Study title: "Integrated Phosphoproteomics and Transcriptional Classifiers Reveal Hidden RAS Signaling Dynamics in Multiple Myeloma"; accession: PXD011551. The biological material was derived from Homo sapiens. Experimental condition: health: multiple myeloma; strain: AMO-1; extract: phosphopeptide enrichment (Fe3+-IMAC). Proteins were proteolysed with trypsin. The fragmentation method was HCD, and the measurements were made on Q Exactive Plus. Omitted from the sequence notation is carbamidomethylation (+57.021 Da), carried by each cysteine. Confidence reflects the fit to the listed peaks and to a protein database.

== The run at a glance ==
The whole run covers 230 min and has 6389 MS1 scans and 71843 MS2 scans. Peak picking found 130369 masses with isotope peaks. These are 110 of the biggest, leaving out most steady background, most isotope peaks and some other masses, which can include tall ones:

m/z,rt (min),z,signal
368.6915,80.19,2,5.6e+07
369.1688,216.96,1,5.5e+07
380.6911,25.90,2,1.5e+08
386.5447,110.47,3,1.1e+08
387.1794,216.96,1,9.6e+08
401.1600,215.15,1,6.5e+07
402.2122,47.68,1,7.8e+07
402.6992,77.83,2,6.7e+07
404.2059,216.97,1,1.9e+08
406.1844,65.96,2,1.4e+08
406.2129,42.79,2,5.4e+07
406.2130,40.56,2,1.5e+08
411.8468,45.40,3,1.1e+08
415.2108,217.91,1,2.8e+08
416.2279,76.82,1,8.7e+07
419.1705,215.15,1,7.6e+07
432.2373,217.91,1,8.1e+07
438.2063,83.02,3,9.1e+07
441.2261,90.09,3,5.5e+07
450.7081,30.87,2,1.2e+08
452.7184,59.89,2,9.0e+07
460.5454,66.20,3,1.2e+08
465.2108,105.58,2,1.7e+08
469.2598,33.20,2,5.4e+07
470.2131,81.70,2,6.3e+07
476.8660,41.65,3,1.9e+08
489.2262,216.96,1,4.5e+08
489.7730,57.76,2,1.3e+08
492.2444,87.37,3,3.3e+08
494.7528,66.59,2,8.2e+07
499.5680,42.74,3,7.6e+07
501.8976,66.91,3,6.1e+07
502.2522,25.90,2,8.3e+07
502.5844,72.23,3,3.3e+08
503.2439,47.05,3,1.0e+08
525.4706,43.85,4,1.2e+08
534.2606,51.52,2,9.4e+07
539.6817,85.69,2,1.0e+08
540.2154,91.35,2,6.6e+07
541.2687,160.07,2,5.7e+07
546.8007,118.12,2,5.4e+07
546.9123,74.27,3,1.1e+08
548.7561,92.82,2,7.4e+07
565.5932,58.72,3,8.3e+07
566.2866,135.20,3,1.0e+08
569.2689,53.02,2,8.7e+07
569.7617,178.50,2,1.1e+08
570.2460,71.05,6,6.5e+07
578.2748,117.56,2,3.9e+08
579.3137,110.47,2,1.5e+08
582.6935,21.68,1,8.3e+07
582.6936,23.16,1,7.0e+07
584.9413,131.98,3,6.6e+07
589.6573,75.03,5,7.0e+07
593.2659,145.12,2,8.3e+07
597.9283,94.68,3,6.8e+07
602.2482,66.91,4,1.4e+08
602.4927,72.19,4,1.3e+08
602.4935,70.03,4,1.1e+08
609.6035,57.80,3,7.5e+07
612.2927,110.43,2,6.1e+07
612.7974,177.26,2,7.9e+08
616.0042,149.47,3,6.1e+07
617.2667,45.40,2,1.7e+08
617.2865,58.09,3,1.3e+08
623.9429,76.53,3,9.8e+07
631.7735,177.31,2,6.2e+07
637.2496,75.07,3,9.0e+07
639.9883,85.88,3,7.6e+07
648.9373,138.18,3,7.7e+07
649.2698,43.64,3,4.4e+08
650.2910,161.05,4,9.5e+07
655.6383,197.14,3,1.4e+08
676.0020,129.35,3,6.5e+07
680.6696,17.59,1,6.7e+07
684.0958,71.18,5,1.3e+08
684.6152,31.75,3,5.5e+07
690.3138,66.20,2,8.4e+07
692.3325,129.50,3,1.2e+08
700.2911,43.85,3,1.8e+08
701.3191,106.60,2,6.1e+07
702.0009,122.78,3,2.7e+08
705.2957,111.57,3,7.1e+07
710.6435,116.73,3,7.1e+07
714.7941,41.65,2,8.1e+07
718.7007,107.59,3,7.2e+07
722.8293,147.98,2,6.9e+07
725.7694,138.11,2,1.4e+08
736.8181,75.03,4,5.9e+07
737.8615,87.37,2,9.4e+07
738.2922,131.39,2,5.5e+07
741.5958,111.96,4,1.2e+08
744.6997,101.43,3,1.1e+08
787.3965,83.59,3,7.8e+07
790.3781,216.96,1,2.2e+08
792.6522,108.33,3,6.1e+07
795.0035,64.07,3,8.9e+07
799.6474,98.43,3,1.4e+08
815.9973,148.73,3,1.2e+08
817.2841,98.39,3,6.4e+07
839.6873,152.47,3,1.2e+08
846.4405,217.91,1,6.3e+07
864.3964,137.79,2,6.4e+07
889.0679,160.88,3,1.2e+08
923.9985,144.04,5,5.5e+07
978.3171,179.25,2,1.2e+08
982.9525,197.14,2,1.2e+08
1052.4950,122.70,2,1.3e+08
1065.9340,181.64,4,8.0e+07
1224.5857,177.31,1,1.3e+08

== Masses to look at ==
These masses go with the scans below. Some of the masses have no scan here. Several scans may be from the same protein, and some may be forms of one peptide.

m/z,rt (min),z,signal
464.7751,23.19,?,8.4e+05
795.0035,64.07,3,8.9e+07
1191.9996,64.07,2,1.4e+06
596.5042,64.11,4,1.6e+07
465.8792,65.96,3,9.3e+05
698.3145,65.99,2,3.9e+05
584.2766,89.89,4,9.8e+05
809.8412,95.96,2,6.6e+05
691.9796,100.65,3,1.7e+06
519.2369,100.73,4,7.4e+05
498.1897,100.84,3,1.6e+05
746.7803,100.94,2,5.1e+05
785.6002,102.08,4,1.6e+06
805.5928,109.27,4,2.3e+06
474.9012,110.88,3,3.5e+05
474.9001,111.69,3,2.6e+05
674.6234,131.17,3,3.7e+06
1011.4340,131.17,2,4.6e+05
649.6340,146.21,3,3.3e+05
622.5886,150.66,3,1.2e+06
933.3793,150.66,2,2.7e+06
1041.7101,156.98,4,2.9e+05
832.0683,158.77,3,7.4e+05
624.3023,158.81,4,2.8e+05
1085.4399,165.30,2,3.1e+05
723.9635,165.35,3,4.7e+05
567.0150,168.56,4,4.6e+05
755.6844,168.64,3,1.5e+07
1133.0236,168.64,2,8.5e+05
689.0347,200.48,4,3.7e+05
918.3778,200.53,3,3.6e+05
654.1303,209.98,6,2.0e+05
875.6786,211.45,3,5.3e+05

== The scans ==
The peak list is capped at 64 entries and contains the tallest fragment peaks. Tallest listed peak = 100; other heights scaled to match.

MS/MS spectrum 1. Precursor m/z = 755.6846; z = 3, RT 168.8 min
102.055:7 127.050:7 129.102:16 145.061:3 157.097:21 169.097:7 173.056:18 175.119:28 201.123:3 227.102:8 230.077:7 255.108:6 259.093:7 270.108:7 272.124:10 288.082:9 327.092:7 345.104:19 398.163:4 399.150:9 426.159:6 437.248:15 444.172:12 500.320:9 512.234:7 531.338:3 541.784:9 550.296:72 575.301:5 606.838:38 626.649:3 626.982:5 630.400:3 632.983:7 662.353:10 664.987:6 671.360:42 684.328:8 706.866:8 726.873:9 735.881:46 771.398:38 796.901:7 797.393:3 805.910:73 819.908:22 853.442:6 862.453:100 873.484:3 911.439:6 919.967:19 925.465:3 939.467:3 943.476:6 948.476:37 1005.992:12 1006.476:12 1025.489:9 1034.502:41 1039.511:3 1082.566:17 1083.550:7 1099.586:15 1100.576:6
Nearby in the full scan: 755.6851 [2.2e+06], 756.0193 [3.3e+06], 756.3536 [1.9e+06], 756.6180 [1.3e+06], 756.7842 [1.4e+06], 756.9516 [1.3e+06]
Peptide: VGDGDLS[Phospho]AEEIPENEVSLRR - 0.99
From: Ribosomal RNA processing protein 1 homolog B (RRP1B, Q14684)
What each peak is: {"y1": 175.119, "y4": 531.338, "y5": 630.400, "y7": 873.484, "y7++": 437.248, "y9": 1099.586, "y9++": 550.296, "y10++": 606.838, "y11++": 671.360, "y12++": 735.881, "y13++": 771.398, "y15++": 911.439, "b2": 157.097, "b3": 272.124, "b5": 444.172, "y9-NH3": 1082.566, "y9-NH3++": 541.784, "y11-H2O++": 662.353, "y12-H2O++": 726.873, "y14-H3PO4++": 805.910, "y15-H3PO4++": 862.453, "y16-H3PO4++": 919.967, "y17-H3PO4++": 948.476, "y18-H3PO4++": 1005.992, "y19-H3PO4++": 1034.502, "b5-H2O": 426.159, "a2": 129.102, "int GD-CO": 145.061, "int GD": 173.056, "int SL": 201.123, "int PE": 227.102, "int GDG": 230.077, "int EE": 259.093, "int DGD": 288.082, "int GDGD": 345.104, "immonium E": 102.055}

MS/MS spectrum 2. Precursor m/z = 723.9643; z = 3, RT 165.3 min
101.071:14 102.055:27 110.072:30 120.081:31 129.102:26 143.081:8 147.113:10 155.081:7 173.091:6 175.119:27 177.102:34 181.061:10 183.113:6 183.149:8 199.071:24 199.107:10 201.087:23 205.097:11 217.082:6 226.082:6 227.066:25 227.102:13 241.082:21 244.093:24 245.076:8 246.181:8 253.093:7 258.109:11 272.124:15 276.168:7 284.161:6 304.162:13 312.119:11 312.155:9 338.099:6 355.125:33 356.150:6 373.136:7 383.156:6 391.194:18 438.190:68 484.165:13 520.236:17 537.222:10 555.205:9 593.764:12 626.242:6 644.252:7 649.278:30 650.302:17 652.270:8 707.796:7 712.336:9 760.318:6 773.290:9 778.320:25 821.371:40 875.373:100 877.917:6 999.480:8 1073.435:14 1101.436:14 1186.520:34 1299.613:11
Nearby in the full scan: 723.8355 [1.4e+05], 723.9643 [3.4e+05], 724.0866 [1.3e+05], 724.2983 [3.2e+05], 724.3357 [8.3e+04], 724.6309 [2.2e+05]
Peptide: EDQEAAELLS[Phospho]EPEEESER - 0.99
From: E3 ubiquitin-protein ligase RNF213 (RNF213, Q63HN8)
What each peak is: {"y1": 175.119, "y2": 304.162, "y3": 391.194, "y4": 520.236, "y5": 649.278, "y6": 778.320, "y7": 875.373, "y7++": 438.190, "b2": 245.076, "b3": 373.136, "b6": 644.252, "b7": 773.290, "y9-H3PO4": 1073.435, "y9-H3PO4++": 537.222, "y10-H3PO4": 1186.520, "y10-H3PO4++": 593.764, "y11-H3PO4": 1299.613, "y11-H3PO4++": 650.302, "b2-H2O": 227.066, "b3-H2O": 355.125, "b4-H2O": 484.165, "b5-H2O": 555.205, "b6-H2O": 626.242, "a1": 102.055, "a2": 217.082, "int AA": 143.081, "int EA-CO": 173.091, "int EP-CO": 199.107, "int EA": 201.087, "int EP": 227.102, "int DQ": 244.093, "int QE": 258.109, "int EAA": 272.124, "immonium Q": 101.071}

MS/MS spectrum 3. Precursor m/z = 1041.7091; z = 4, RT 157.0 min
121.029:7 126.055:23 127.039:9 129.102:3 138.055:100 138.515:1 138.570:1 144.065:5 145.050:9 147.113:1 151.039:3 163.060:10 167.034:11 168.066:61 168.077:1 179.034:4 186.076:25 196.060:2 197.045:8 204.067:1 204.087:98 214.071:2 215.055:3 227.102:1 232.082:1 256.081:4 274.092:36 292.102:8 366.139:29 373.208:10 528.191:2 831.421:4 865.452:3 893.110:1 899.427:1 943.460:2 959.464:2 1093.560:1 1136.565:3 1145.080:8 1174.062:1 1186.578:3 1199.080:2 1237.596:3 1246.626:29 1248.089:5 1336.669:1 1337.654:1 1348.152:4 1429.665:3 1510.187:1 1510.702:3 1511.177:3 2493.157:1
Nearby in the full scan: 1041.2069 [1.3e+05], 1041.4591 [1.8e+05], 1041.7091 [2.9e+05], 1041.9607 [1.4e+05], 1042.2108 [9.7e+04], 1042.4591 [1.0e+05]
Peptide: IFDKN[Glycan:HexNAc3Hex6NeuAc1]STFGSVEVHNLQPEK selected as M+2 - 0.90
From: ADP-ribosyl cyclase/cyclic ADP-ribose hydrolase 1 (CD38, P28907)
What each peak is: {"y1": 147.113, "y3": 373.208, "y7": 865.452, "y9": 1093.560, "y12": 1336.669, "y1-H2O": 129.102, "HexNAc fragment": 138.055, "HexNAc fragment": 144.065, "HexNAc-2H2O": 168.066, "HexNAc-H2O": 186.076, "HexNAc": 204.087, "NeuAc-H2O": 274.092, "NeuAc": 292.102, "HexHexNAc": 366.139, "Hex2HexNAc": 528.191, "Y1+++": 831.421, "Y0++": 1145.080, "Y1++": 1246.626, "Y2++": 1348.152, "int PE": 227.102}

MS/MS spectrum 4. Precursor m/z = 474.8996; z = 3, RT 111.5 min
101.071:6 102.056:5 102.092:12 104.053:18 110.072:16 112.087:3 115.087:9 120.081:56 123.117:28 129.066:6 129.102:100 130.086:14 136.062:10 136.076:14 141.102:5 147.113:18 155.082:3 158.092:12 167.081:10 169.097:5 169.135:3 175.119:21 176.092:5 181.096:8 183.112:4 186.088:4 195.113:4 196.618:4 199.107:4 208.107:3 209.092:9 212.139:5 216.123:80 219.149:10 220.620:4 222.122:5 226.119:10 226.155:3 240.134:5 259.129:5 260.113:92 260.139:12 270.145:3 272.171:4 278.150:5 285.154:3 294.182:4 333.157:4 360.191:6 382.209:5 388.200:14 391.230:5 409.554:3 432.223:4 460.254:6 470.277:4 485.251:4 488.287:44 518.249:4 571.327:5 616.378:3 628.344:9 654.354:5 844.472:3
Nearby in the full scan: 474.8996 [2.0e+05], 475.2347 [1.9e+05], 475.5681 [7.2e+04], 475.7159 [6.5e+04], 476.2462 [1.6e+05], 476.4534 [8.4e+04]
Peptide: MKQPPATT[Phospho]PPFK - 0.65; alternatively MKQPPAT[Phospho]TPPFK - 0.30
The peaks do not settle the modification site.
From: E3 ubiquitin-protein ligase RNF213 (RNF213, Q63HN8)
What each peak is (first sequence): {"y1": 147.113, "y2": 294.182, "y3": 391.230, "y4": 488.287, "y9++": 518.249, "b2": 260.139, "b3": 388.200, "b4": 485.251, "y1-H2O": 129.102, "y1-NH3": 130.086, "y4-H2O": 470.277, "y5-H3PO4": 571.327, "b3-NH3++": 186.088, "int PAT": 270.145, "immonium Q": 101.071, "immonium M": 104.053, "immonium F": 120.081}

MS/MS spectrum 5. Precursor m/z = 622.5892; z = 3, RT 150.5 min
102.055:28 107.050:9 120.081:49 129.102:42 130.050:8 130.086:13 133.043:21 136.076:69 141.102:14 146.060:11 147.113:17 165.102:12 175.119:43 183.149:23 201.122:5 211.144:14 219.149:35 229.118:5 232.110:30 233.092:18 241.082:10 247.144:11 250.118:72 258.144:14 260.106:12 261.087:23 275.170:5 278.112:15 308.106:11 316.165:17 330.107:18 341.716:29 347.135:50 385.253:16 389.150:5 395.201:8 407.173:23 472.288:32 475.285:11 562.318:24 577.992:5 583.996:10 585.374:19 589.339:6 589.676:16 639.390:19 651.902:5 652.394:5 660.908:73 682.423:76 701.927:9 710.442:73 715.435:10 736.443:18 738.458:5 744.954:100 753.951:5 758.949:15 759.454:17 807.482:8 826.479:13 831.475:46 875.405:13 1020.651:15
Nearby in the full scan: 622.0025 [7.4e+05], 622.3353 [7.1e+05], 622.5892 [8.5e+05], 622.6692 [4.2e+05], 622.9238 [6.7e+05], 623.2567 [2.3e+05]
Peptide: VFCVEEEDS[Phospho]ESSLQK - 0.85
From: Ribosomal RNA processing protein 1 homolog B (RRP1B, Q14684)
What each peak is: {"y1": 147.113, "y2": 275.170, "y4": 475.285, "y5": 562.318, "b2": 247.144, "b3": 407.173, "y1-H2O": 129.102, "y1-NH3": 130.086, "y2-NH3": 258.144, "y8-H3PO4": 875.405, "a2": 219.149, "immonium E": 102.055, "immonium F": 120.081, "immonium C(cam)": 133.043}

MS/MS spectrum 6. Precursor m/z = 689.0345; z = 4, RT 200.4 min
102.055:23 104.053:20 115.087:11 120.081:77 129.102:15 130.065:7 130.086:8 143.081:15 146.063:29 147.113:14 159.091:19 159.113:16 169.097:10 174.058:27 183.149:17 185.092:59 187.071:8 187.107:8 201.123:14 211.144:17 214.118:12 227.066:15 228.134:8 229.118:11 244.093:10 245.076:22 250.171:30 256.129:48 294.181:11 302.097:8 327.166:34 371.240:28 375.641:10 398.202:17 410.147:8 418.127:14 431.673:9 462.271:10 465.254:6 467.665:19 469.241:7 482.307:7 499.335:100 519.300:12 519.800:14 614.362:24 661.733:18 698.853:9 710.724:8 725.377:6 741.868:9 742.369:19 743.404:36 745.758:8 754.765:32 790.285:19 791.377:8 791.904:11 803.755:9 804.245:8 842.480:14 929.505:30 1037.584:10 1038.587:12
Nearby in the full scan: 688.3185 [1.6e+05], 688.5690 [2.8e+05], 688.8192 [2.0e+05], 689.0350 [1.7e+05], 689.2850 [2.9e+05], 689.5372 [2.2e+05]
Peptide: AAAAAAAGDS[Phospho]DS[Phospho]WDADAFSVEDPVRK - 0.90
From: Eukaryotic translation initiation factor 3 subunit J (EIF3J, O75822)
What each peak is: {"y1": 147.113, "y4": 499.335, "y4++": 250.171, "y5": 614.362, "y6": 743.404, "y7": 842.480, "y8": 929.505, "y8++": 465.254, "b2": 143.081, "b3": 214.118, "y1-H2O": 129.102, "y1-NH3": 130.086, "y4-NH3": 482.307, "a2": 115.087, "int AGD": 244.093, "int DAD": 302.097, "immonium E": 102.055, "immonium F": 120.081, "immonium W": 159.091}

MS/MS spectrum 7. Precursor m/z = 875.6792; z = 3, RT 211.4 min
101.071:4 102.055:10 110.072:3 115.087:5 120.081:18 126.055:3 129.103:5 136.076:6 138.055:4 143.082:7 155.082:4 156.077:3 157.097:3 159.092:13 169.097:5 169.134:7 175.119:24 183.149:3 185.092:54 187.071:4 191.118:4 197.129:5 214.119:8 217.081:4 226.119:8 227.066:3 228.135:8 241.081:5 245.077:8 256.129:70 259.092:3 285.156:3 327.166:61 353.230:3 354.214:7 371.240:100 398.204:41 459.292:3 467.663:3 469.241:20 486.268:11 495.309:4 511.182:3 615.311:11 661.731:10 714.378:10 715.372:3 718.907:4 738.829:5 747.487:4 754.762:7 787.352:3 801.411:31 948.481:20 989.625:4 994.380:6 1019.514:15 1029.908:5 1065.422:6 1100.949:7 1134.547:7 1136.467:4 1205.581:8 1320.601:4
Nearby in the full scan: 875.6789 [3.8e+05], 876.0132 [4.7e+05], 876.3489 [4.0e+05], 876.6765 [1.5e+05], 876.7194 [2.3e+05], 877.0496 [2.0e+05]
Against scan 6, this peptide measures about 128.09 Da lighter. Recurring here: that scan's b2 and b3. Moved by the same mass: scan 6's y4 to 371.240 (y3 here), y5 to 486.268 (y4 here), y6 to 615.311 (y5 here), y7 to 714.378 (y6 here), y8 to 801.411 (y7 here).
Peptide: AAAAAAAGDS[Phospho]DS[Phospho]WDADAFSVEDPVR - 0.99
From: Eukaryotic translation initiation factor 3 subunit J (EIF3J, O75822)
What each peak is: {"y1": 175.119, "y3": 371.240, "y4": 486.268, "y5": 615.311, "y6": 714.378, "y7": 801.411, "y8": 948.481, "y9": 1019.514, "y10": 1134.547, "y11": 1205.581, "y12": 1320.601, "b2": 143.082, "b3": 214.119, "b4": 285.156, "y3-H2O": 353.230, "y3-NH3": 354.214, "y4-NH3": 469.241, "a2": 115.087, "int PV-CO": 169.134, "int DA": 187.071, "int PV": 197.129, "int ED-CO": 217.081, "int ED-H2O": 227.066, "int ED": 245.077, "immonium E": 102.055, "immonium F": 120.081, "immonium W": 159.092}

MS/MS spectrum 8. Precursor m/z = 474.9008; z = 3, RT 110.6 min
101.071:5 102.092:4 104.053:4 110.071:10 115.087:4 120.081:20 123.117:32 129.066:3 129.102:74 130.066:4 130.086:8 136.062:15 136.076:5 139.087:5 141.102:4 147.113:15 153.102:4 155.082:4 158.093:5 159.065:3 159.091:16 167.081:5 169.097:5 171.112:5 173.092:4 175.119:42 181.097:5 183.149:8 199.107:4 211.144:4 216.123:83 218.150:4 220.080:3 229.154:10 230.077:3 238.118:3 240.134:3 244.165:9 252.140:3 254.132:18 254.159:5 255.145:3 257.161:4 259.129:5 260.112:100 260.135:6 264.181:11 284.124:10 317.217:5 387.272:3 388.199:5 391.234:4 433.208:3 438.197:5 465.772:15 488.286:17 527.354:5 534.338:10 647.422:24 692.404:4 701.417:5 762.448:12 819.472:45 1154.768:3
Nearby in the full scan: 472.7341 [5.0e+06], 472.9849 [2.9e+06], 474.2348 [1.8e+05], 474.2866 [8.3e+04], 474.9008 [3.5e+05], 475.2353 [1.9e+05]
Peptide: TPTSS[Phospho]PASSPLVAK - 0.55; alternatively T[Phospho]PTSSPASSPLVAK - 0.15; alternatively TPTS[Phospho]SPASSPLVAK - 0.10; alternatively TPT[Phospho]SSPASSPLVAK - 0.05
The peaks do not settle the modification site.
From: Ribosomal RNA processing protein 1 homolog B (RRP1B, Q14684)
What each peak is (first sequence): {"y1": 147.113, "y2": 218.150, "y3": 317.217, "y5": 527.354, "y5++": 264.181, "y7": 701.417, "b2": 199.107, "y1-H2O": 129.102, "y1-NH3": 130.086, "b2-H2O": 181.097, "a2": 171.112}

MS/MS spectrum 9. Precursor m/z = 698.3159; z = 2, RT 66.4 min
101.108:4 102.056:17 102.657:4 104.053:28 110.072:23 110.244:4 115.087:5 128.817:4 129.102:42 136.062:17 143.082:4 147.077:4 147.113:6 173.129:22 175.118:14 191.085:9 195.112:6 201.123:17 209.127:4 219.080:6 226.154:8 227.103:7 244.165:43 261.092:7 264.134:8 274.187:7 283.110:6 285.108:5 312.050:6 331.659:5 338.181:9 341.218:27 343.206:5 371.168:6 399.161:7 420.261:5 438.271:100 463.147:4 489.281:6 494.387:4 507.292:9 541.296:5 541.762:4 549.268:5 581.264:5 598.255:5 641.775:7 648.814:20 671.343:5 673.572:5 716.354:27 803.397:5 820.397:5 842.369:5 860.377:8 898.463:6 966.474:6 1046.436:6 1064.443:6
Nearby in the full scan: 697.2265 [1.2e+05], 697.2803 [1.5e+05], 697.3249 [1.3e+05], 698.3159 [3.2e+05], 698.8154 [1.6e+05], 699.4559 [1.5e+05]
Peptide: LSMEDSKS[Phospho]PPPK - 0.90; alternatively LSMEDS[Phospho]KSPPPK - 0.05
The peaks do not settle the modification site.
From: Regulation of nuclear pre-mRNA domain-containing protein 1B (RPRD1B, Q9NQG5)
What each peak is (first sequence): {"y1": 147.113, "y2": 244.165, "y3": 341.218, "y4": 438.271, "y7": 820.397, "y10++": 598.255, "y11++": 641.775, "b2": 201.123, "y1-H2O": 129.102, "y2-H2O": 226.154, "y4-H2O": 420.261, "y5-H3PO4": 507.292, "y10-H3PO4++": 549.268, "b8-H3PO4": 860.377, "a2": 173.129, "int SM-CO": 191.085, "int PP": 195.112, "int SM": 219.080, "int ME": 261.092, "int SMED": 463.147, "immonium K": 101.108, "immonium E": 102.056, "immonium M": 104.053}

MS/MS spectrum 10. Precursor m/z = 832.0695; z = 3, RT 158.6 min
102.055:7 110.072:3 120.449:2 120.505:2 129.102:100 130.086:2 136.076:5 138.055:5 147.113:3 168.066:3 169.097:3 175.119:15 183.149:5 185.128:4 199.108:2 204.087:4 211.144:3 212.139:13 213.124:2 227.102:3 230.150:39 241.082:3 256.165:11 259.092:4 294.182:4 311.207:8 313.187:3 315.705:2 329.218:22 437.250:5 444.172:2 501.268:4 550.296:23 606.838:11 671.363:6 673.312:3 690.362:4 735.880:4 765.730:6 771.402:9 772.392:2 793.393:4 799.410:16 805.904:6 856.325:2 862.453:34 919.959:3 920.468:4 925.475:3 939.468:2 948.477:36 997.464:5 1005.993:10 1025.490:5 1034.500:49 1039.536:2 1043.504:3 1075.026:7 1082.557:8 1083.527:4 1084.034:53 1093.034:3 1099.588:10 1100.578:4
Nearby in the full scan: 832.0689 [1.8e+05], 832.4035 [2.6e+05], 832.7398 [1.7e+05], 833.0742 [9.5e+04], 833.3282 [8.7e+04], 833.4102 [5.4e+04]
Relative to scan 1, this peptide measures about 229.15 Da heavier. Recurring here: that scan's y1, y7++, y9, y9++, y10++, y11++, y12++ and y13++. Moved by the same mass: scan 1's b3 to 501.268 (b5 here), b5 to 673.312 (b7 here).
Peptide: TKVGDGDLS[Phospho]AEEIPENEVSLRR - 0.99
From: Ribosomal RNA processing protein 1 homolog B (RRP1B, Q14684)
What each peak is: {"y1": 175.119, "y5++": 315.705, "y7++": 437.250, "y9": 1099.588, "y9++": 550.296, "y10++": 606.838, "y11++": 671.363, "y12++": 735.880, "y13++": 771.402, "y17++": 997.464, "b2": 230.150, "b3": 329.218, "b5": 501.268, "b7": 673.312, "y9-NH3": 1082.557, "y14-H3PO4++": 805.904, "y15-H3PO4++": 862.453, "y16-H3PO4++": 919.959, "y17-H3PO4++": 948.477, "y18-H3PO4++": 1005.993, "y19-H3PO4++": 1034.500, "y20-H3PO4++": 1084.034, "b2-H2O": 212.139, "b2-NH3": 213.124, "b3-H2O": 311.207, "precursor-H3PO4+++": 799.410, "int IP-CO": 183.149, "int PE-CO": 199.108, "int IP": 211.144, "int PE": 227.102, "int EE-H2O": 241.082, "int EE": 259.092, "immonium E": 102.055, "y16-H3PO4++ 13C": 920.468}

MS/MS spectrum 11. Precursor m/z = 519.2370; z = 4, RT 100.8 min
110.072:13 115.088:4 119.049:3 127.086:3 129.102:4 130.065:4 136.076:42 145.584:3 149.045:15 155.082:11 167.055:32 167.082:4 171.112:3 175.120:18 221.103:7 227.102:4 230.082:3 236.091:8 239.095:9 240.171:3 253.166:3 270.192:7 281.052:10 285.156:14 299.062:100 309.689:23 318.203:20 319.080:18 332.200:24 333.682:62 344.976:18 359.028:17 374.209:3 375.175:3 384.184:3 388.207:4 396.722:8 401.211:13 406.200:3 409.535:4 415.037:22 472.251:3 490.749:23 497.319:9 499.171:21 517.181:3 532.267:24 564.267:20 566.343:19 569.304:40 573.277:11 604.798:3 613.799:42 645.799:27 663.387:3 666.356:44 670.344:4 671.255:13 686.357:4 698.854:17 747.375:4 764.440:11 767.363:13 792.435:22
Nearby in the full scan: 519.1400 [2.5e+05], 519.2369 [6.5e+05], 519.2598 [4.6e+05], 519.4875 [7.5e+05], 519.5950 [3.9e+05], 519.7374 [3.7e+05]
Peptide: HT[Phospho]PTPGIYM[Oxidation]GRPTYGSSR - 0.98
From: Transformer-2 protein homolog beta (TRA2B, P62995)
What each peak is: {"y1": 175.120, "y4": 406.200, "y7": 767.363, "y7++": 384.184, "y9++": 490.749, "y10++": 564.267, "y11++": 645.799, "b2": 319.080, "b4": 517.181, "b6": 671.255, "y10-CH4SO++": 532.267, "y11-CH4SO++": 613.799, "b2-H3PO4": 221.103, "b4-H2O": 499.171, "b6-H3PO4": 573.277, "b7-H3PO4": 686.357, "immonium H": 110.072, "immonium Y": 136.076}

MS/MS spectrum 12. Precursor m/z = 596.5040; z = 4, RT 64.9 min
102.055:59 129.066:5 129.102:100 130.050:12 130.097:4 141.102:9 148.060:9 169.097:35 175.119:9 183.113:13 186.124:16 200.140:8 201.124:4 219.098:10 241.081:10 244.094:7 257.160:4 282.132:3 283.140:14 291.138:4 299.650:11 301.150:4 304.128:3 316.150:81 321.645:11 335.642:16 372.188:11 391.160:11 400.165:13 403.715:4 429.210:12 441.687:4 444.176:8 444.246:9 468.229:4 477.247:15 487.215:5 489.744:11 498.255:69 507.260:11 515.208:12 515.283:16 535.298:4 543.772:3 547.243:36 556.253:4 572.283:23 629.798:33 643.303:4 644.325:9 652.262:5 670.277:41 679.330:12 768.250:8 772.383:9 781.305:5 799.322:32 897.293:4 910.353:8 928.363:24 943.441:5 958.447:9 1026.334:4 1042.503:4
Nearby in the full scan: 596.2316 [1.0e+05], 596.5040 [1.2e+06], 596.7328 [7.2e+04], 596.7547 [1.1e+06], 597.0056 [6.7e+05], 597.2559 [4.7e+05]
Peptide: KGAGDGS[Phospho]DEEVDGKADGAEAKPAE - 0.99
From: Myosin-9 (MYH9, P35579)
What each peak is: {"y1": 148.060, "y2": 219.098, "y3": 316.150, "y4": 444.246, "y5": 515.283, "y6": 644.325, "y8": 772.383, "y10": 958.447, "y11++": 543.772, "y12++": 572.283, "y13++": 629.798, "y14++": 679.330, "y19+++": 652.262, "b2": 186.124, "b3": 257.160, "b5": 429.210, "b8": 768.250, "b9": 897.293, "b10": 1026.334, "y1-H2O": 130.050, "y5-NH3": 498.255, "b2-NH3": 169.097, "b8-H3PO4": 670.277, "b8-H3PO4++": 335.642, "b9-H3PO4": 799.322, "b9-H3PO4++": 400.165, "b10-H3PO4": 928.363, "int GA": 129.066, "int KA": 200.140, "int AGD": 244.094, "int DGK": 301.150, "int DGKA": 372.188, "immonium E": 102.055}

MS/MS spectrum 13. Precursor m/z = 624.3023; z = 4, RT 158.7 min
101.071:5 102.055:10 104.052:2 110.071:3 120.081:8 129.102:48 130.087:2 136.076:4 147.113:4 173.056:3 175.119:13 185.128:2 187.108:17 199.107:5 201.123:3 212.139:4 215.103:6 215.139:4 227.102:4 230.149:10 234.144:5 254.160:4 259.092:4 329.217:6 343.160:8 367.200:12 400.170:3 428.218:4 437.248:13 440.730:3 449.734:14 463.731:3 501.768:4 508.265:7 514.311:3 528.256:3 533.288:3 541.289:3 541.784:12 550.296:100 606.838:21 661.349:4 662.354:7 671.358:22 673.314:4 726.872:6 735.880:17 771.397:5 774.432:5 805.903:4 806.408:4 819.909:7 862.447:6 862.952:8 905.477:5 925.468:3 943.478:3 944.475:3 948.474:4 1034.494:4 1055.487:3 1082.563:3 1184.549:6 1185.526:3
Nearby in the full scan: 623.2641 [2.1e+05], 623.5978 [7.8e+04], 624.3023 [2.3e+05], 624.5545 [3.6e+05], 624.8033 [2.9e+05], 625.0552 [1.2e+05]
The same neutral mass as scan 10, in a different charge state and at about the same time. Recurring here: that scan's b7, y1, y7++, y9++, y10++, y11++, y12++ and y13++.
Peptide: TKVGDGDLS[Phospho]AEEIPENEVSLRR - 0.99
From: Ribosomal RNA processing protein 1 homolog B (RRP1B, Q14684)
What each peak is: {"y1": 175.119, "y7++": 437.248, "y8++": 501.768, "y9++": 550.296, "y9+++": 367.200, "y10++": 606.838, "y11++": 671.358, "y12++": 735.880, "y13++": 771.397, "b2": 230.149, "b3": 329.217, "b7": 673.314, "y4-NH3": 514.311, "y9-NH3": 1082.563, "y9-H2O++": 541.289, "y9-NH3++": 541.784, "y11-H2O++": 662.354, "y12-H2O++": 726.872, "y14-H3PO4++": 805.903, "y15-H3PO4++": 862.447, "y17-H3PO4++": 948.474, "y19-H3PO4++": 1034.494, "b2-H2O": 212.139, "b10-H3PO4++": 463.731, "b11-H3PO4++": 528.256, "b12-H3PO4": 1184.549, "int GD": 173.056, "int VS": 187.108, "int PE-CO": 199.107, "int SL": 201.123, "int PE": 227.102, "int EE": 259.092, "int NEV": 343.160, "immonium E": 102.055, "y14-H3PO4++ 13C": 806.408, "y15-H3PO4++ 13C": 862.952}

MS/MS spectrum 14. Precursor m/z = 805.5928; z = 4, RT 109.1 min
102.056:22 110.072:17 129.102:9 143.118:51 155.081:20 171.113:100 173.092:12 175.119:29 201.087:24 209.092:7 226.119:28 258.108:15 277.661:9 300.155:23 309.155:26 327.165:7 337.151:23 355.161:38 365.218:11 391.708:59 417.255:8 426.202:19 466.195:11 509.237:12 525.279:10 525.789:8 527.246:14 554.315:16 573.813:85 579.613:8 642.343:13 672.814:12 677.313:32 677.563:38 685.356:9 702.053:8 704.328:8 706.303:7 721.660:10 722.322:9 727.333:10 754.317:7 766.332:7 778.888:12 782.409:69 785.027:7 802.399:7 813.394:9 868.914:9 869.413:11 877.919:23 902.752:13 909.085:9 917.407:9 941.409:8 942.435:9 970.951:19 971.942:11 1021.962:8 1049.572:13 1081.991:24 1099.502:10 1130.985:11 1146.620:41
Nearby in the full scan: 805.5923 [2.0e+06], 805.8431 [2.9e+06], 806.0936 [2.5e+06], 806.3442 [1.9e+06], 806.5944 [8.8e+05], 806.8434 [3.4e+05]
Peptide: VAEPGAEATS[Phospho]STGEES[Phospho]GSEHPPAVPMHNKR - 0.35; alternatively VAEPGAEATSS[Phospho]TGEES[Phospho]GSEHPPAVPMHNKR - 0.25; alternatively VAEPGAEAT[Phospho]SSTGEES[Phospho]GSEHPPAVPMHNKR - 0.20; alternatively VAEPGAEATSST[Phospho]GEES[Phospho]GSEHPPAVPMHNKR - 0.10
The peaks do not settle the modification site.
From: Ribosomal RNA processing protein 1 homolog B (RRP1B, Q14684)
What each peak is (first sequence): {"y1": 175.119, "y3": 417.255, "y4": 554.315, "y4++": 277.661, "y5": 685.356, "y6": 782.409, "y6++": 391.708, "y9": 1049.572, "y10": 1146.620, "y10++": 573.813, "y11++": 642.343, "y14++": 778.888, "b2": 171.113, "b3": 300.155, "y15-H3PO4++": 813.394, "y16-H3PO4++": 877.919, "y17-H3PO4++": 942.435, "y18-H3PO4++": 970.951, "a2": 143.118, "int PG": 155.081, "int AT": 173.092, "int AE": 201.087, "int PGA": 226.119, "int GAE": 258.108, "int AEPG": 355.161, "int PPAV": 365.218, "int PGAEAT": 527.246, "immonium E": 102.056, "immonium H": 110.072}

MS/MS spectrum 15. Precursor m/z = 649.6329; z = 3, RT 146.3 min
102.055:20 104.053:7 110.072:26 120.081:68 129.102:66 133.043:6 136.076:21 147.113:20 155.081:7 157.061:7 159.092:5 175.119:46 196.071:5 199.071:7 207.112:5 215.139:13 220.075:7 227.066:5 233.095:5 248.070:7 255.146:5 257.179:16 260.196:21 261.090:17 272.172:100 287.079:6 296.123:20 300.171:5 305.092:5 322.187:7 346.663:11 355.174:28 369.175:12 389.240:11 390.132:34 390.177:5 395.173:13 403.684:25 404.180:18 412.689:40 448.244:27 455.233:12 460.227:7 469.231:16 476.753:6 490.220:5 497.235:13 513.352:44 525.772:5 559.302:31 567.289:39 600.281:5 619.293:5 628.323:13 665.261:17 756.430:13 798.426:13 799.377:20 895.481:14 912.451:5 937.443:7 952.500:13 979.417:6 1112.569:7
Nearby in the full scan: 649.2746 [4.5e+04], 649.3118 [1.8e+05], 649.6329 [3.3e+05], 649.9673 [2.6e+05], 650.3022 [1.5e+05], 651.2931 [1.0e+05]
Peptide: KMENPHSLLTMPDT[Phospho]PR - 0.99
From: SLAM family member 7 (SLAMF7, Q9NQ25)
What each peak is: {"y1": 175.119, "y2": 272.172, "y5": 665.261, "b5": 600.281, "b6++": 369.175, "b7++": 412.689, "b8++": 469.231, "b9++": 525.772, "y2-NH3": 255.146, "y5-H3PO4": 567.289, "y7-H3PO4": 799.377, "y10-H3PO4": 1112.569, "b7-H2O++": 403.684, "b7-NH3++": 404.180, "b8-H2O++": 460.227, "immonium E": 102.055, "immonium M": 104.053, "immonium H": 110.072}

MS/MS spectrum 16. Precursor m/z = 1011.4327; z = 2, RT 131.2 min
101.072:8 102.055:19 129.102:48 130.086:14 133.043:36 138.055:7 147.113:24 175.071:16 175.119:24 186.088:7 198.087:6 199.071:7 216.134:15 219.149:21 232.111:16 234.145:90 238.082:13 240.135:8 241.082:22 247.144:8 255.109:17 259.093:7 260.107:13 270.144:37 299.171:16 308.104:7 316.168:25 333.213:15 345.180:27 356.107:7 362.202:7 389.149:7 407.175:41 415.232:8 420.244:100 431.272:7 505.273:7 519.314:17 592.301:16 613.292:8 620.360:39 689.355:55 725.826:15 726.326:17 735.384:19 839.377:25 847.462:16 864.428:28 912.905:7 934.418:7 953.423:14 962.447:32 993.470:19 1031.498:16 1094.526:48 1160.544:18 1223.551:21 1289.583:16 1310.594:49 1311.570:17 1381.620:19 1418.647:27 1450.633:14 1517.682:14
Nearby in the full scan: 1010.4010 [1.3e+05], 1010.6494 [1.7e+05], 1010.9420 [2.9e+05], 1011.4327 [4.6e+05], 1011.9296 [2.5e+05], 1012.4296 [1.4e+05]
Against scan 5, the neutral mass is about 156.11 Da heavier. The peaks in common include that scan's b2 and b3. Shifted by that mass: scan 5's y2 to 431.272 (y3 here).
Peptide: VFCVEEEDS[Phospho]ESSLQKR - 0.90; alternatively VFCVEEEDSES[Phospho]SLQKR - 0.05; alternatively VFCVEEEDSESS[Phospho]LQKR - 0.05
The peaks do not settle the modification site.
From: Ribosomal RNA processing protein 1 homolog B (RRP1B, Q14684)
What each peak is (first sequence): {"y1": 175.119, "y3": 431.272, "y7": 847.462, "b2": 247.144, "b3": 407.175, "y12-H3PO4": 1418.647, "y14-H3PO4++": 839.377, "y15-H3PO4++": 912.905, "a2": 219.149, "precursor-H3PO4++": 962.447, "int CVE": 389.149, "immonium Q": 101.072, "immonium E": 102.055, "immonium C(cam)": 133.043}

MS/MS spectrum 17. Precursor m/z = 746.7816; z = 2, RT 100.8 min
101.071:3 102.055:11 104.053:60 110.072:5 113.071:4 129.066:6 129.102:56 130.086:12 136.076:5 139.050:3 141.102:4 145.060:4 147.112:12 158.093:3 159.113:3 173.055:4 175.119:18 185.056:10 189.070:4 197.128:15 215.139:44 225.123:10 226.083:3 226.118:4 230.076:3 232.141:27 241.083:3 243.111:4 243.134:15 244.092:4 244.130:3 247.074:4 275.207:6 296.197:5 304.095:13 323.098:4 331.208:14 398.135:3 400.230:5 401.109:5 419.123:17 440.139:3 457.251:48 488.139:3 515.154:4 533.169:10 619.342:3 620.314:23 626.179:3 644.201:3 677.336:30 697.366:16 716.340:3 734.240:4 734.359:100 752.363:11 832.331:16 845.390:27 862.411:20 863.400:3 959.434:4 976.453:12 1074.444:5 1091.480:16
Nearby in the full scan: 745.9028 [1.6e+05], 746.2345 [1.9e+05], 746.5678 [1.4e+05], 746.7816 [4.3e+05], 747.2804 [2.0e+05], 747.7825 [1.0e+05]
Peptide: DGMDNQGGYGS[Phospho]VGR - 0.99
From: Heterogeneous nuclear ribonucleoprotein H3 (HNRNPH3, P31942)
What each peak is: {"y1": 175.119, "y2": 232.141, "y3": 331.208, "y8": 832.331, "y10": 1074.444, "b2": 173.055, "b3": 304.095, "b4": 419.123, "b5": 533.169, "y1-NH3": 158.093, "y4-H3PO4": 400.230, "y5-H3PO4": 457.251, "y6-H3PO4": 620.314, "y7-H3PO4": 677.336, "y8-H3PO4": 734.359, "y9-H3PO4": 862.411, "y10-H3PO4": 976.453, "y11-H3PO4": 1091.480, "b4-H2O": 401.109, "b5-H2O": 515.154, "b6-NH3": 644.201, "a2": 145.060, "int GM": 189.070, "int DN": 230.076, "int NQ": 243.111, "int MD": 247.074, "immonium Q": 101.071, "immonium M": 104.053, "immonium Y": 136.076}

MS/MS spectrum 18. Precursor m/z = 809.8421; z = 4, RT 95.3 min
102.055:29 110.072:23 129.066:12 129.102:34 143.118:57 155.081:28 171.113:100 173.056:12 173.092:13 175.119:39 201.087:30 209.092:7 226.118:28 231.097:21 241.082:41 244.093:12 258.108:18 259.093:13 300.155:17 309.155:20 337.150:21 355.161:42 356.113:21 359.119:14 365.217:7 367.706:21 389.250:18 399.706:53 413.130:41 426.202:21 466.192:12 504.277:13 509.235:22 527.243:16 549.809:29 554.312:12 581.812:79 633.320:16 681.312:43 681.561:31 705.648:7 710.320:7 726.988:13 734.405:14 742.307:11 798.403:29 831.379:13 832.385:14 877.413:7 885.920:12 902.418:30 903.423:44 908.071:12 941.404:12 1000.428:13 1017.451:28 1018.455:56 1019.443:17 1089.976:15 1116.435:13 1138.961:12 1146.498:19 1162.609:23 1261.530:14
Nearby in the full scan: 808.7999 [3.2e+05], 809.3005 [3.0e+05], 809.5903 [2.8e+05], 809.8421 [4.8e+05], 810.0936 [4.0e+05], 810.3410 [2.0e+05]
Peptide: VAEPGAEATSS[Phospho]TGEES[Phospho]GSEHPPAVPM[Oxidation]HNKR selected as M+1 - 0.10; alternatively VAEPGAEATS[Phospho]STGEES[Phospho]GSEHPPAVPM[Oxidation]HNKR selected as M+1 - 0.10; alternatively VAEPGAEATSS[Phospho]TGEESGS[Phospho]EHPPAVPM[Oxidation]HNKR selected as M+1 - 0.05; alternatively VAEPGAEATS[Phospho]STGEESGS[Phospho]EHPPAVPM[Oxidation]HNKR selected as M+1 - 0.05
The peaks do not settle the modification site.
From: Ribosomal RNA processing protein 1 homolog B (RRP1B, Q14684), if the peptide is right
What each peak is (first sequence): {"y1": 175.119, "y4": 554.312, "y6": 798.403, "y6++": 399.706, "y10": 1162.609, "y10++": 581.812, "b2": 171.113, "b3": 300.155, "y6-CH4SO": 734.405, "y6-CH4SO++": 367.706, "y10-CH4SO++": 549.809, "y16-H3PO4++": 885.920, "a2": 143.118, "int PGA": 226.118, "int GAE": 258.108, "int AEPG": 355.161, "int PPAV": 365.217, "int PGAEA": 426.202, "int M[Oxidation]HNK": 527.243, "immonium E": 102.055, "immonium H": 110.072}

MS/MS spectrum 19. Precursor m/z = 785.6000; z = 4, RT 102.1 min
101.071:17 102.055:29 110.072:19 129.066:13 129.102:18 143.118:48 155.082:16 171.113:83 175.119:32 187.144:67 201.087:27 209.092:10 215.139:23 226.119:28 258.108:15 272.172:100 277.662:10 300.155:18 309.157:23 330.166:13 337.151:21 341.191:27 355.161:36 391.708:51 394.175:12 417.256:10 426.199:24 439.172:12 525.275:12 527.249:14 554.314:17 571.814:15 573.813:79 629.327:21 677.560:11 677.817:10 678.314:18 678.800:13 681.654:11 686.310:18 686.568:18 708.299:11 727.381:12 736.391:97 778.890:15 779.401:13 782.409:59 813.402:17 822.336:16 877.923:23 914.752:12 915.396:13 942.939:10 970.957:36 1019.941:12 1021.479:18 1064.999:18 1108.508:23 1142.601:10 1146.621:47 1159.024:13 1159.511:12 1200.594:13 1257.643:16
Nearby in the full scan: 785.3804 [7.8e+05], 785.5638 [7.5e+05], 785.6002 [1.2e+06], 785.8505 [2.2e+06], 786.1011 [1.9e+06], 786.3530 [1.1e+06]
Peptide: VAEPGAEATSSTGEES[Phospho]GSEHPPAVPMHNKR - 0.90; alternatively VAEPGAEATSSTGEESGS[Phospho]EHPPAVPMHNKR - 0.05
The peaks do not settle the modification site.
From: Ribosomal RNA processing protein 1 homolog B (RRP1B, Q14684)
What each peak is (first sequence): {"y1": 175.119, "y3": 417.256, "y4": 554.314, "y4++": 277.662, "y6": 782.409, "y6++": 391.708, "y10": 1146.621, "y10++": 573.813, "y14++": 778.890, "y18++": 1019.941, "b2": 171.113, "b3": 300.155, "y15-H3PO4++": 813.402, "y16-H3PO4++": 877.923, "y18-H3PO4++": 970.957, "y19-H3PO4++": 1021.479, "y20-H3PO4++": 1064.999, "y21-H3PO4++": 1108.508, "y22-H3PO4++": 1159.024, "a2": 143.118, "int GA-CO": 101.071, "int GA": 129.066, "int PG": 155.082, "int AE": 201.087, "int PGA": 226.119, "int GAE": 258.108, "int AEPG": 355.161, "int PGAEA": 426.199, "int PGAEAT": 527.249, "immonium E": 102.055, "immonium H": 110.072}

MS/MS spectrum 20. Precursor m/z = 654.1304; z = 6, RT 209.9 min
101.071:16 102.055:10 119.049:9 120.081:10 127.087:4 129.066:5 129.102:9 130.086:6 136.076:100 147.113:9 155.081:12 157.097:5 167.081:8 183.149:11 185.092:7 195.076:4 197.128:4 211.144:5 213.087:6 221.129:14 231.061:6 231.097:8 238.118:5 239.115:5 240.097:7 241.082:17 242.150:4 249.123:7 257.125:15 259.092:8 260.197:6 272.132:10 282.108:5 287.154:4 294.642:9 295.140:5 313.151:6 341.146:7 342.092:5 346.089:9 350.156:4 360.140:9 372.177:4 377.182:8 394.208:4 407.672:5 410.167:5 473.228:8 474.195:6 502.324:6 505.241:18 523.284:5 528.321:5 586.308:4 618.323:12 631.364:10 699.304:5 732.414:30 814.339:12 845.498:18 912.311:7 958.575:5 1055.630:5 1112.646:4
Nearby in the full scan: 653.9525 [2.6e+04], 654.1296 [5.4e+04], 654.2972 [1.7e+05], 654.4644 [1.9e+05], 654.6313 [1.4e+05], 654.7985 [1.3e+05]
Peptide: TFQQIQEEEDDDYPGSYS[Phospho]PQDPSAGPLLTEELIK - 0.45; alternatively TFQQIQEEEDDDYPGSY[Phospho]SPQDPSAGPLLTEELIK - 0.15; alternatively TFQQIQEEEDDDY[Phospho]PGSYSPQDPSAGPLLTEELIK - 0.10; alternatively TFQQIQEEEDDDYPGS[Phospho]YSPQDPSAGPLLTEELIK - 0.10
The peaks do not settle the modification site.
From: Regulation of nuclear pre-mRNA domain-containing protein 1B (RPRD1B, Q9NQG5), if the peptide is right
What each peak is (first sequence): {"y1": 147.113, "y2": 260.197, "y4": 502.324, "y5": 631.364, "y6": 732.414, "y7": 845.498, "y8": 958.575, "y9": 1055.630, "y9++": 528.321, "y10": 1112.646, "b2": 249.123, "b3": 377.182, "b4": 505.241, "b5": 618.323, "y1-H2O": 129.102, "y1-NH3": 130.086, "a2": 221.129, "int PG-CO": 127.087, "int AG": 129.066, "int PG": 155.081, "int PS-CO": 157.097, "int PS-H2O": 167.081, "int PL-CO": 183.149, "int PS": 185.092, "int PL": 211.144, "int DP": 213.087, "int DD": 231.061, "int TE": 231.097, "int EE-H2O": 241.082, "int QI": 242.150, "int QQ": 257.125, "int EE": 259.092, "int PSAG": 313.151, "int PQD": 341.146, "int DDD": 346.089, "int TEE": 360.140, "int EEL": 372.177, "int LTEE": 473.228, "int PSAGPL": 523.284, "immonium Q": 101.071, "immonium E": 102.055, "immonium F": 120.081, "immonium Y": 136.076}

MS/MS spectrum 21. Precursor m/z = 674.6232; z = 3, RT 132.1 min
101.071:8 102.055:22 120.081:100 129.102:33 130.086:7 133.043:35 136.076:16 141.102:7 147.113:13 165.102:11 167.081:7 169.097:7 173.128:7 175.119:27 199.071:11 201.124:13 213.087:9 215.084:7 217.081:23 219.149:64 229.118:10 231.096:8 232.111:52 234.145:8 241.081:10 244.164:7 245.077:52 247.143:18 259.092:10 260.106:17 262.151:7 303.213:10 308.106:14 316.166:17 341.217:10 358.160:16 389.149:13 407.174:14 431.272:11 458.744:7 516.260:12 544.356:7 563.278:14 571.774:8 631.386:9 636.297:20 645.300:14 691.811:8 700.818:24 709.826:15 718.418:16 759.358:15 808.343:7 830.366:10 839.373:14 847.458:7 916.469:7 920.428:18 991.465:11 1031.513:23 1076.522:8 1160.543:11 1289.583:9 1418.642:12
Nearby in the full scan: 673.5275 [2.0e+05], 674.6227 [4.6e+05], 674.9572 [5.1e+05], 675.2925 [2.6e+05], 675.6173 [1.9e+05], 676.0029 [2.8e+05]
Same neutral mass as scan 16, at another charge. Recurring here: scan 16's b2, b3, y1, y3 and y7.
Peptide: VFCVEEEDS[Phospho]ESSLQKR - 0.99
From: Ribosomal RNA processing protein 1 homolog B (RRP1B, Q14684)
What each peak is: {"y1": 175.119, "y2": 303.213, "y3": 431.272, "y4": 544.356, "y5": 631.386, "y6": 718.418, "y7": 847.458, "y13++": 808.343, "b2": 247.143, "b3": 407.174, "y8-H3PO4++": 458.744, "y9-H3PO4": 1031.513, "y9-H3PO4++": 516.260, "y10-H3PO4": 1160.543, "y11-H3PO4": 1289.583, "y11-H3PO4++": 645.300, "y12-H3PO4": 1418.642, "y12-H3PO4++": 709.826, "y13-H3PO4++": 759.358, "y14-H3PO4++": 839.373, "a2": 219.149, "int SL-CO": 173.128, "int ES-H2O": 199.071, "int SL": 201.124, "int ES": 217.081, "int VE": 229.118, "int EE-CO": 231.096, "int CV-CO": 232.111, "int EE-H2O": 241.081, "int ED": 245.077, "int EE": 259.092, "int CV": 260.106, "int FC": 308.106, "int VEE": 358.160, "int CVE": 389.149, "immonium Q": 101.071, "immonium E": 102.055, "immonium F": 120.081, "immonium C(cam)": 133.043}

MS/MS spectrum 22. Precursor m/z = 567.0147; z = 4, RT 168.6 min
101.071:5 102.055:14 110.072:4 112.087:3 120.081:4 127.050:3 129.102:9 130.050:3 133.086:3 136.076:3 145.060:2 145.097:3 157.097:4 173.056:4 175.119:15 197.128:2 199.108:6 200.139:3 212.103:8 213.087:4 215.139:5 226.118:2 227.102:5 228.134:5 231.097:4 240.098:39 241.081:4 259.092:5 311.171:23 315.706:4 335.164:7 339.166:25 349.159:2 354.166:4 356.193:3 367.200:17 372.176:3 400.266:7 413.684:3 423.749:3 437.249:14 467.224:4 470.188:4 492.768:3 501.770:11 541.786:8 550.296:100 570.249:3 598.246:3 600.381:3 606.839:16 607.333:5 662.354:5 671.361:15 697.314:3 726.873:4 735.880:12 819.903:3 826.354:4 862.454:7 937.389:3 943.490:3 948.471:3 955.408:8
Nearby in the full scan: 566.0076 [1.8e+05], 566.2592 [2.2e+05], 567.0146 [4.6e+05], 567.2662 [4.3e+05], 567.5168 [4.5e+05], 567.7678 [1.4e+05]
Same neutral mass as scan 1, at another charge and at about the same time. The peaks in common include scan 1's b2, y1, y7++, y9++, y10++, y11++ and y12++.
Peptide: VGDGDLS[Phospho]AEEIPENEVSLRR - 0.99
From: Ribosomal RNA processing protein 1 homolog B (RRP1B, Q14684)
What each peak is: {"y1": 175.119, "y5++": 315.706, "y7++": 437.249, "y8++": 501.770, "y9++": 550.296, "y9+++": 367.200, "y10++": 606.839, "y11++": 671.361, "y12++": 735.880, "b2": 157.097, "y8-H2O++": 492.768, "y9-NH3++": 541.786, "y11-H2O++": 662.354, "y12-H2O++": 726.873, "y15-H3PO4++": 862.454, "y17-H3PO4++": 948.471, "b8-H3PO4": 697.314, "b9-H3PO4": 826.354, "b10-H3PO4": 955.408, "a2": 129.102, "int GD-CO": 145.060, "int GD": 173.056, "int PE-CO": 199.108, "int PE": 227.102, "int EE-CO": 231.097, "int EE-H2O": 241.081, "int EE": 259.092, "int EEI-H2O": 354.166, "int EEI": 372.176, "int PENE": 470.188, "immonium E": 102.055, "immonium R-NH3": 112.087}

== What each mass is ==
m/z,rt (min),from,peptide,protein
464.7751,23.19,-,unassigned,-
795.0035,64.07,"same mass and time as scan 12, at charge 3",KGAGDGS[Phospho]DEEVDGKADGAEAKPAE,MYH9
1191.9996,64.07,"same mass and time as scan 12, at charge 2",KGAGDGS[Phospho]DEEVDGKADGAEAKPAE,MYH9
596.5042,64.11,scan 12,KGAGDGS[Phospho]DEEVDGKADGAEAKPAE,MYH9
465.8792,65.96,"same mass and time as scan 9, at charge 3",LSMEDSKS[Phospho]PPPK (site uncertain),RPRD1B
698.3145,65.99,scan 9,LSMEDSKS[Phospho]PPPK (site uncertain),RPRD1B
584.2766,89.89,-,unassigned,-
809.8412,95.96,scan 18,VAEPGAEATSS[Phospho]TGEES[Phospho]GSEHPPAVPM[Oxidation]HNKR selected as M+1 (only a guess),"RRP1B, if the peptide is right"
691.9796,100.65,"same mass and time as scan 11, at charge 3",HT[Phospho]PTPGIYM[Oxidation]GRPTYGSSR,TRA2B
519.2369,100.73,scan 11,HT[Phospho]PTPGIYM[Oxidation]GRPTYGSSR,TRA2B
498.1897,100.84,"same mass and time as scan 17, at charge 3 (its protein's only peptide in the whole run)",DGMDNQGGYGS[Phospho]VGR,HNRNPH3 (rests on one peptide)
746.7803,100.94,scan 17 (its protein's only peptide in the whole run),DGMDNQGGYGS[Phospho]VGR,HNRNPH3 (rests on one peptide)
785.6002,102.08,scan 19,VAEPGAEATSSTGEES[Phospho]GSEHPPAVPMHNKR (site uncertain),RRP1B
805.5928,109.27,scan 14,VAEPGAEATS[Phospho]STGEES[Phospho]GSEHPPAVPMHNKR (site uncertain),RRP1B
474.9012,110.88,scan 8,TPTSS[Phospho]PASSPLVAK (site uncertain),RRP1B
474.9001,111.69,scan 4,MKQPPATT[Phospho]PPFK (site uncertain),RNF213
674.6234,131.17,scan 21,VFCVEEEDS[Phospho]ESSLQKR,RRP1B
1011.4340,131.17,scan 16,VFCVEEEDS[Phospho]ESSLQKR (site uncertain),RRP1B
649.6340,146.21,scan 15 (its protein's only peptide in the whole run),KMENPHSLLTMPDT[Phospho]PR,SLAMF7 (rests on one peptide)
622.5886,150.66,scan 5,VFCVEEEDS[Phospho]ESSLQK,RRP1B
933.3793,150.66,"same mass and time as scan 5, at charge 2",VFCVEEEDS[Phospho]ESSLQK,RRP1B
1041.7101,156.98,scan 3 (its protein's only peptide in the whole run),IFDKN[Glycan:HexNAc3Hex6NeuAc1]STFGSVEVHNLQPEK selected as M+2,CD38 (rests on one peptide)
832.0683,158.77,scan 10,TKVGDGDLS[Phospho]AEEIPENEVSLRR,RRP1B
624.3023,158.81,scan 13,TKVGDGDLS[Phospho]AEEIPENEVSLRR,RRP1B
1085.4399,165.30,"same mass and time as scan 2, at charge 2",EDQEAAELLS[Phospho]EPEEESER,RNF213
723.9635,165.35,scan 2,EDQEAAELLS[Phospho]EPEEESER,RNF213
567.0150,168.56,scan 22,VGDGDLS[Phospho]AEEIPENEVSLRR,RRP1B
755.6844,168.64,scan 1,VGDGDLS[Phospho]AEEIPENEVSLRR,RRP1B
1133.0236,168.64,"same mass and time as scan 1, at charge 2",VGDGDLS[Phospho]AEEIPENEVSLRR,RRP1B
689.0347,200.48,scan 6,AAAAAAAGDS[Phospho]DS[Phospho]WDADAFSVEDPVRK,EIF3J
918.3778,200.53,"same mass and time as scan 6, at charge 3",AAAAAAAGDS[Phospho]DS[Phospho]WDADAFSVEDPVRK,EIF3J
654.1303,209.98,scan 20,TFQQIQEEEDDDYPGSYS[Phospho]PQDPSAGPLLTEELIK (only a guess),"RPRD1B, if the peptide is right"
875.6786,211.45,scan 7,AAAAAAAGDS[Phospho]DS[Phospho]WDADAFSVEDPVR,EIF3J

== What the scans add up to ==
- Scans 1, 5, 8, 10, 13, 14, 16, 19, 21 and 22: 6 peptides of Ribosomal RNA processing protein 1 homolog B (RRP1B, Q14684). These scans cover residues 237-258, 384-399, 443-472 and 728-741 of its 758 residues. Scan 18 may belong here too.
- Scans 2 and 4: 2 peptides of E3 ubiquitin-protein ligase RNF213 (RNF213, Q63HN8). These scans cover residues 296-307 and 1249-1266 of its 5207 residues.
- Scans 6 and 7: 2 peptides of Eukaryotic translation initiation factor 3 subunit J (EIF3J, O75822). These scans cover residues 2-27 of its 258 residues.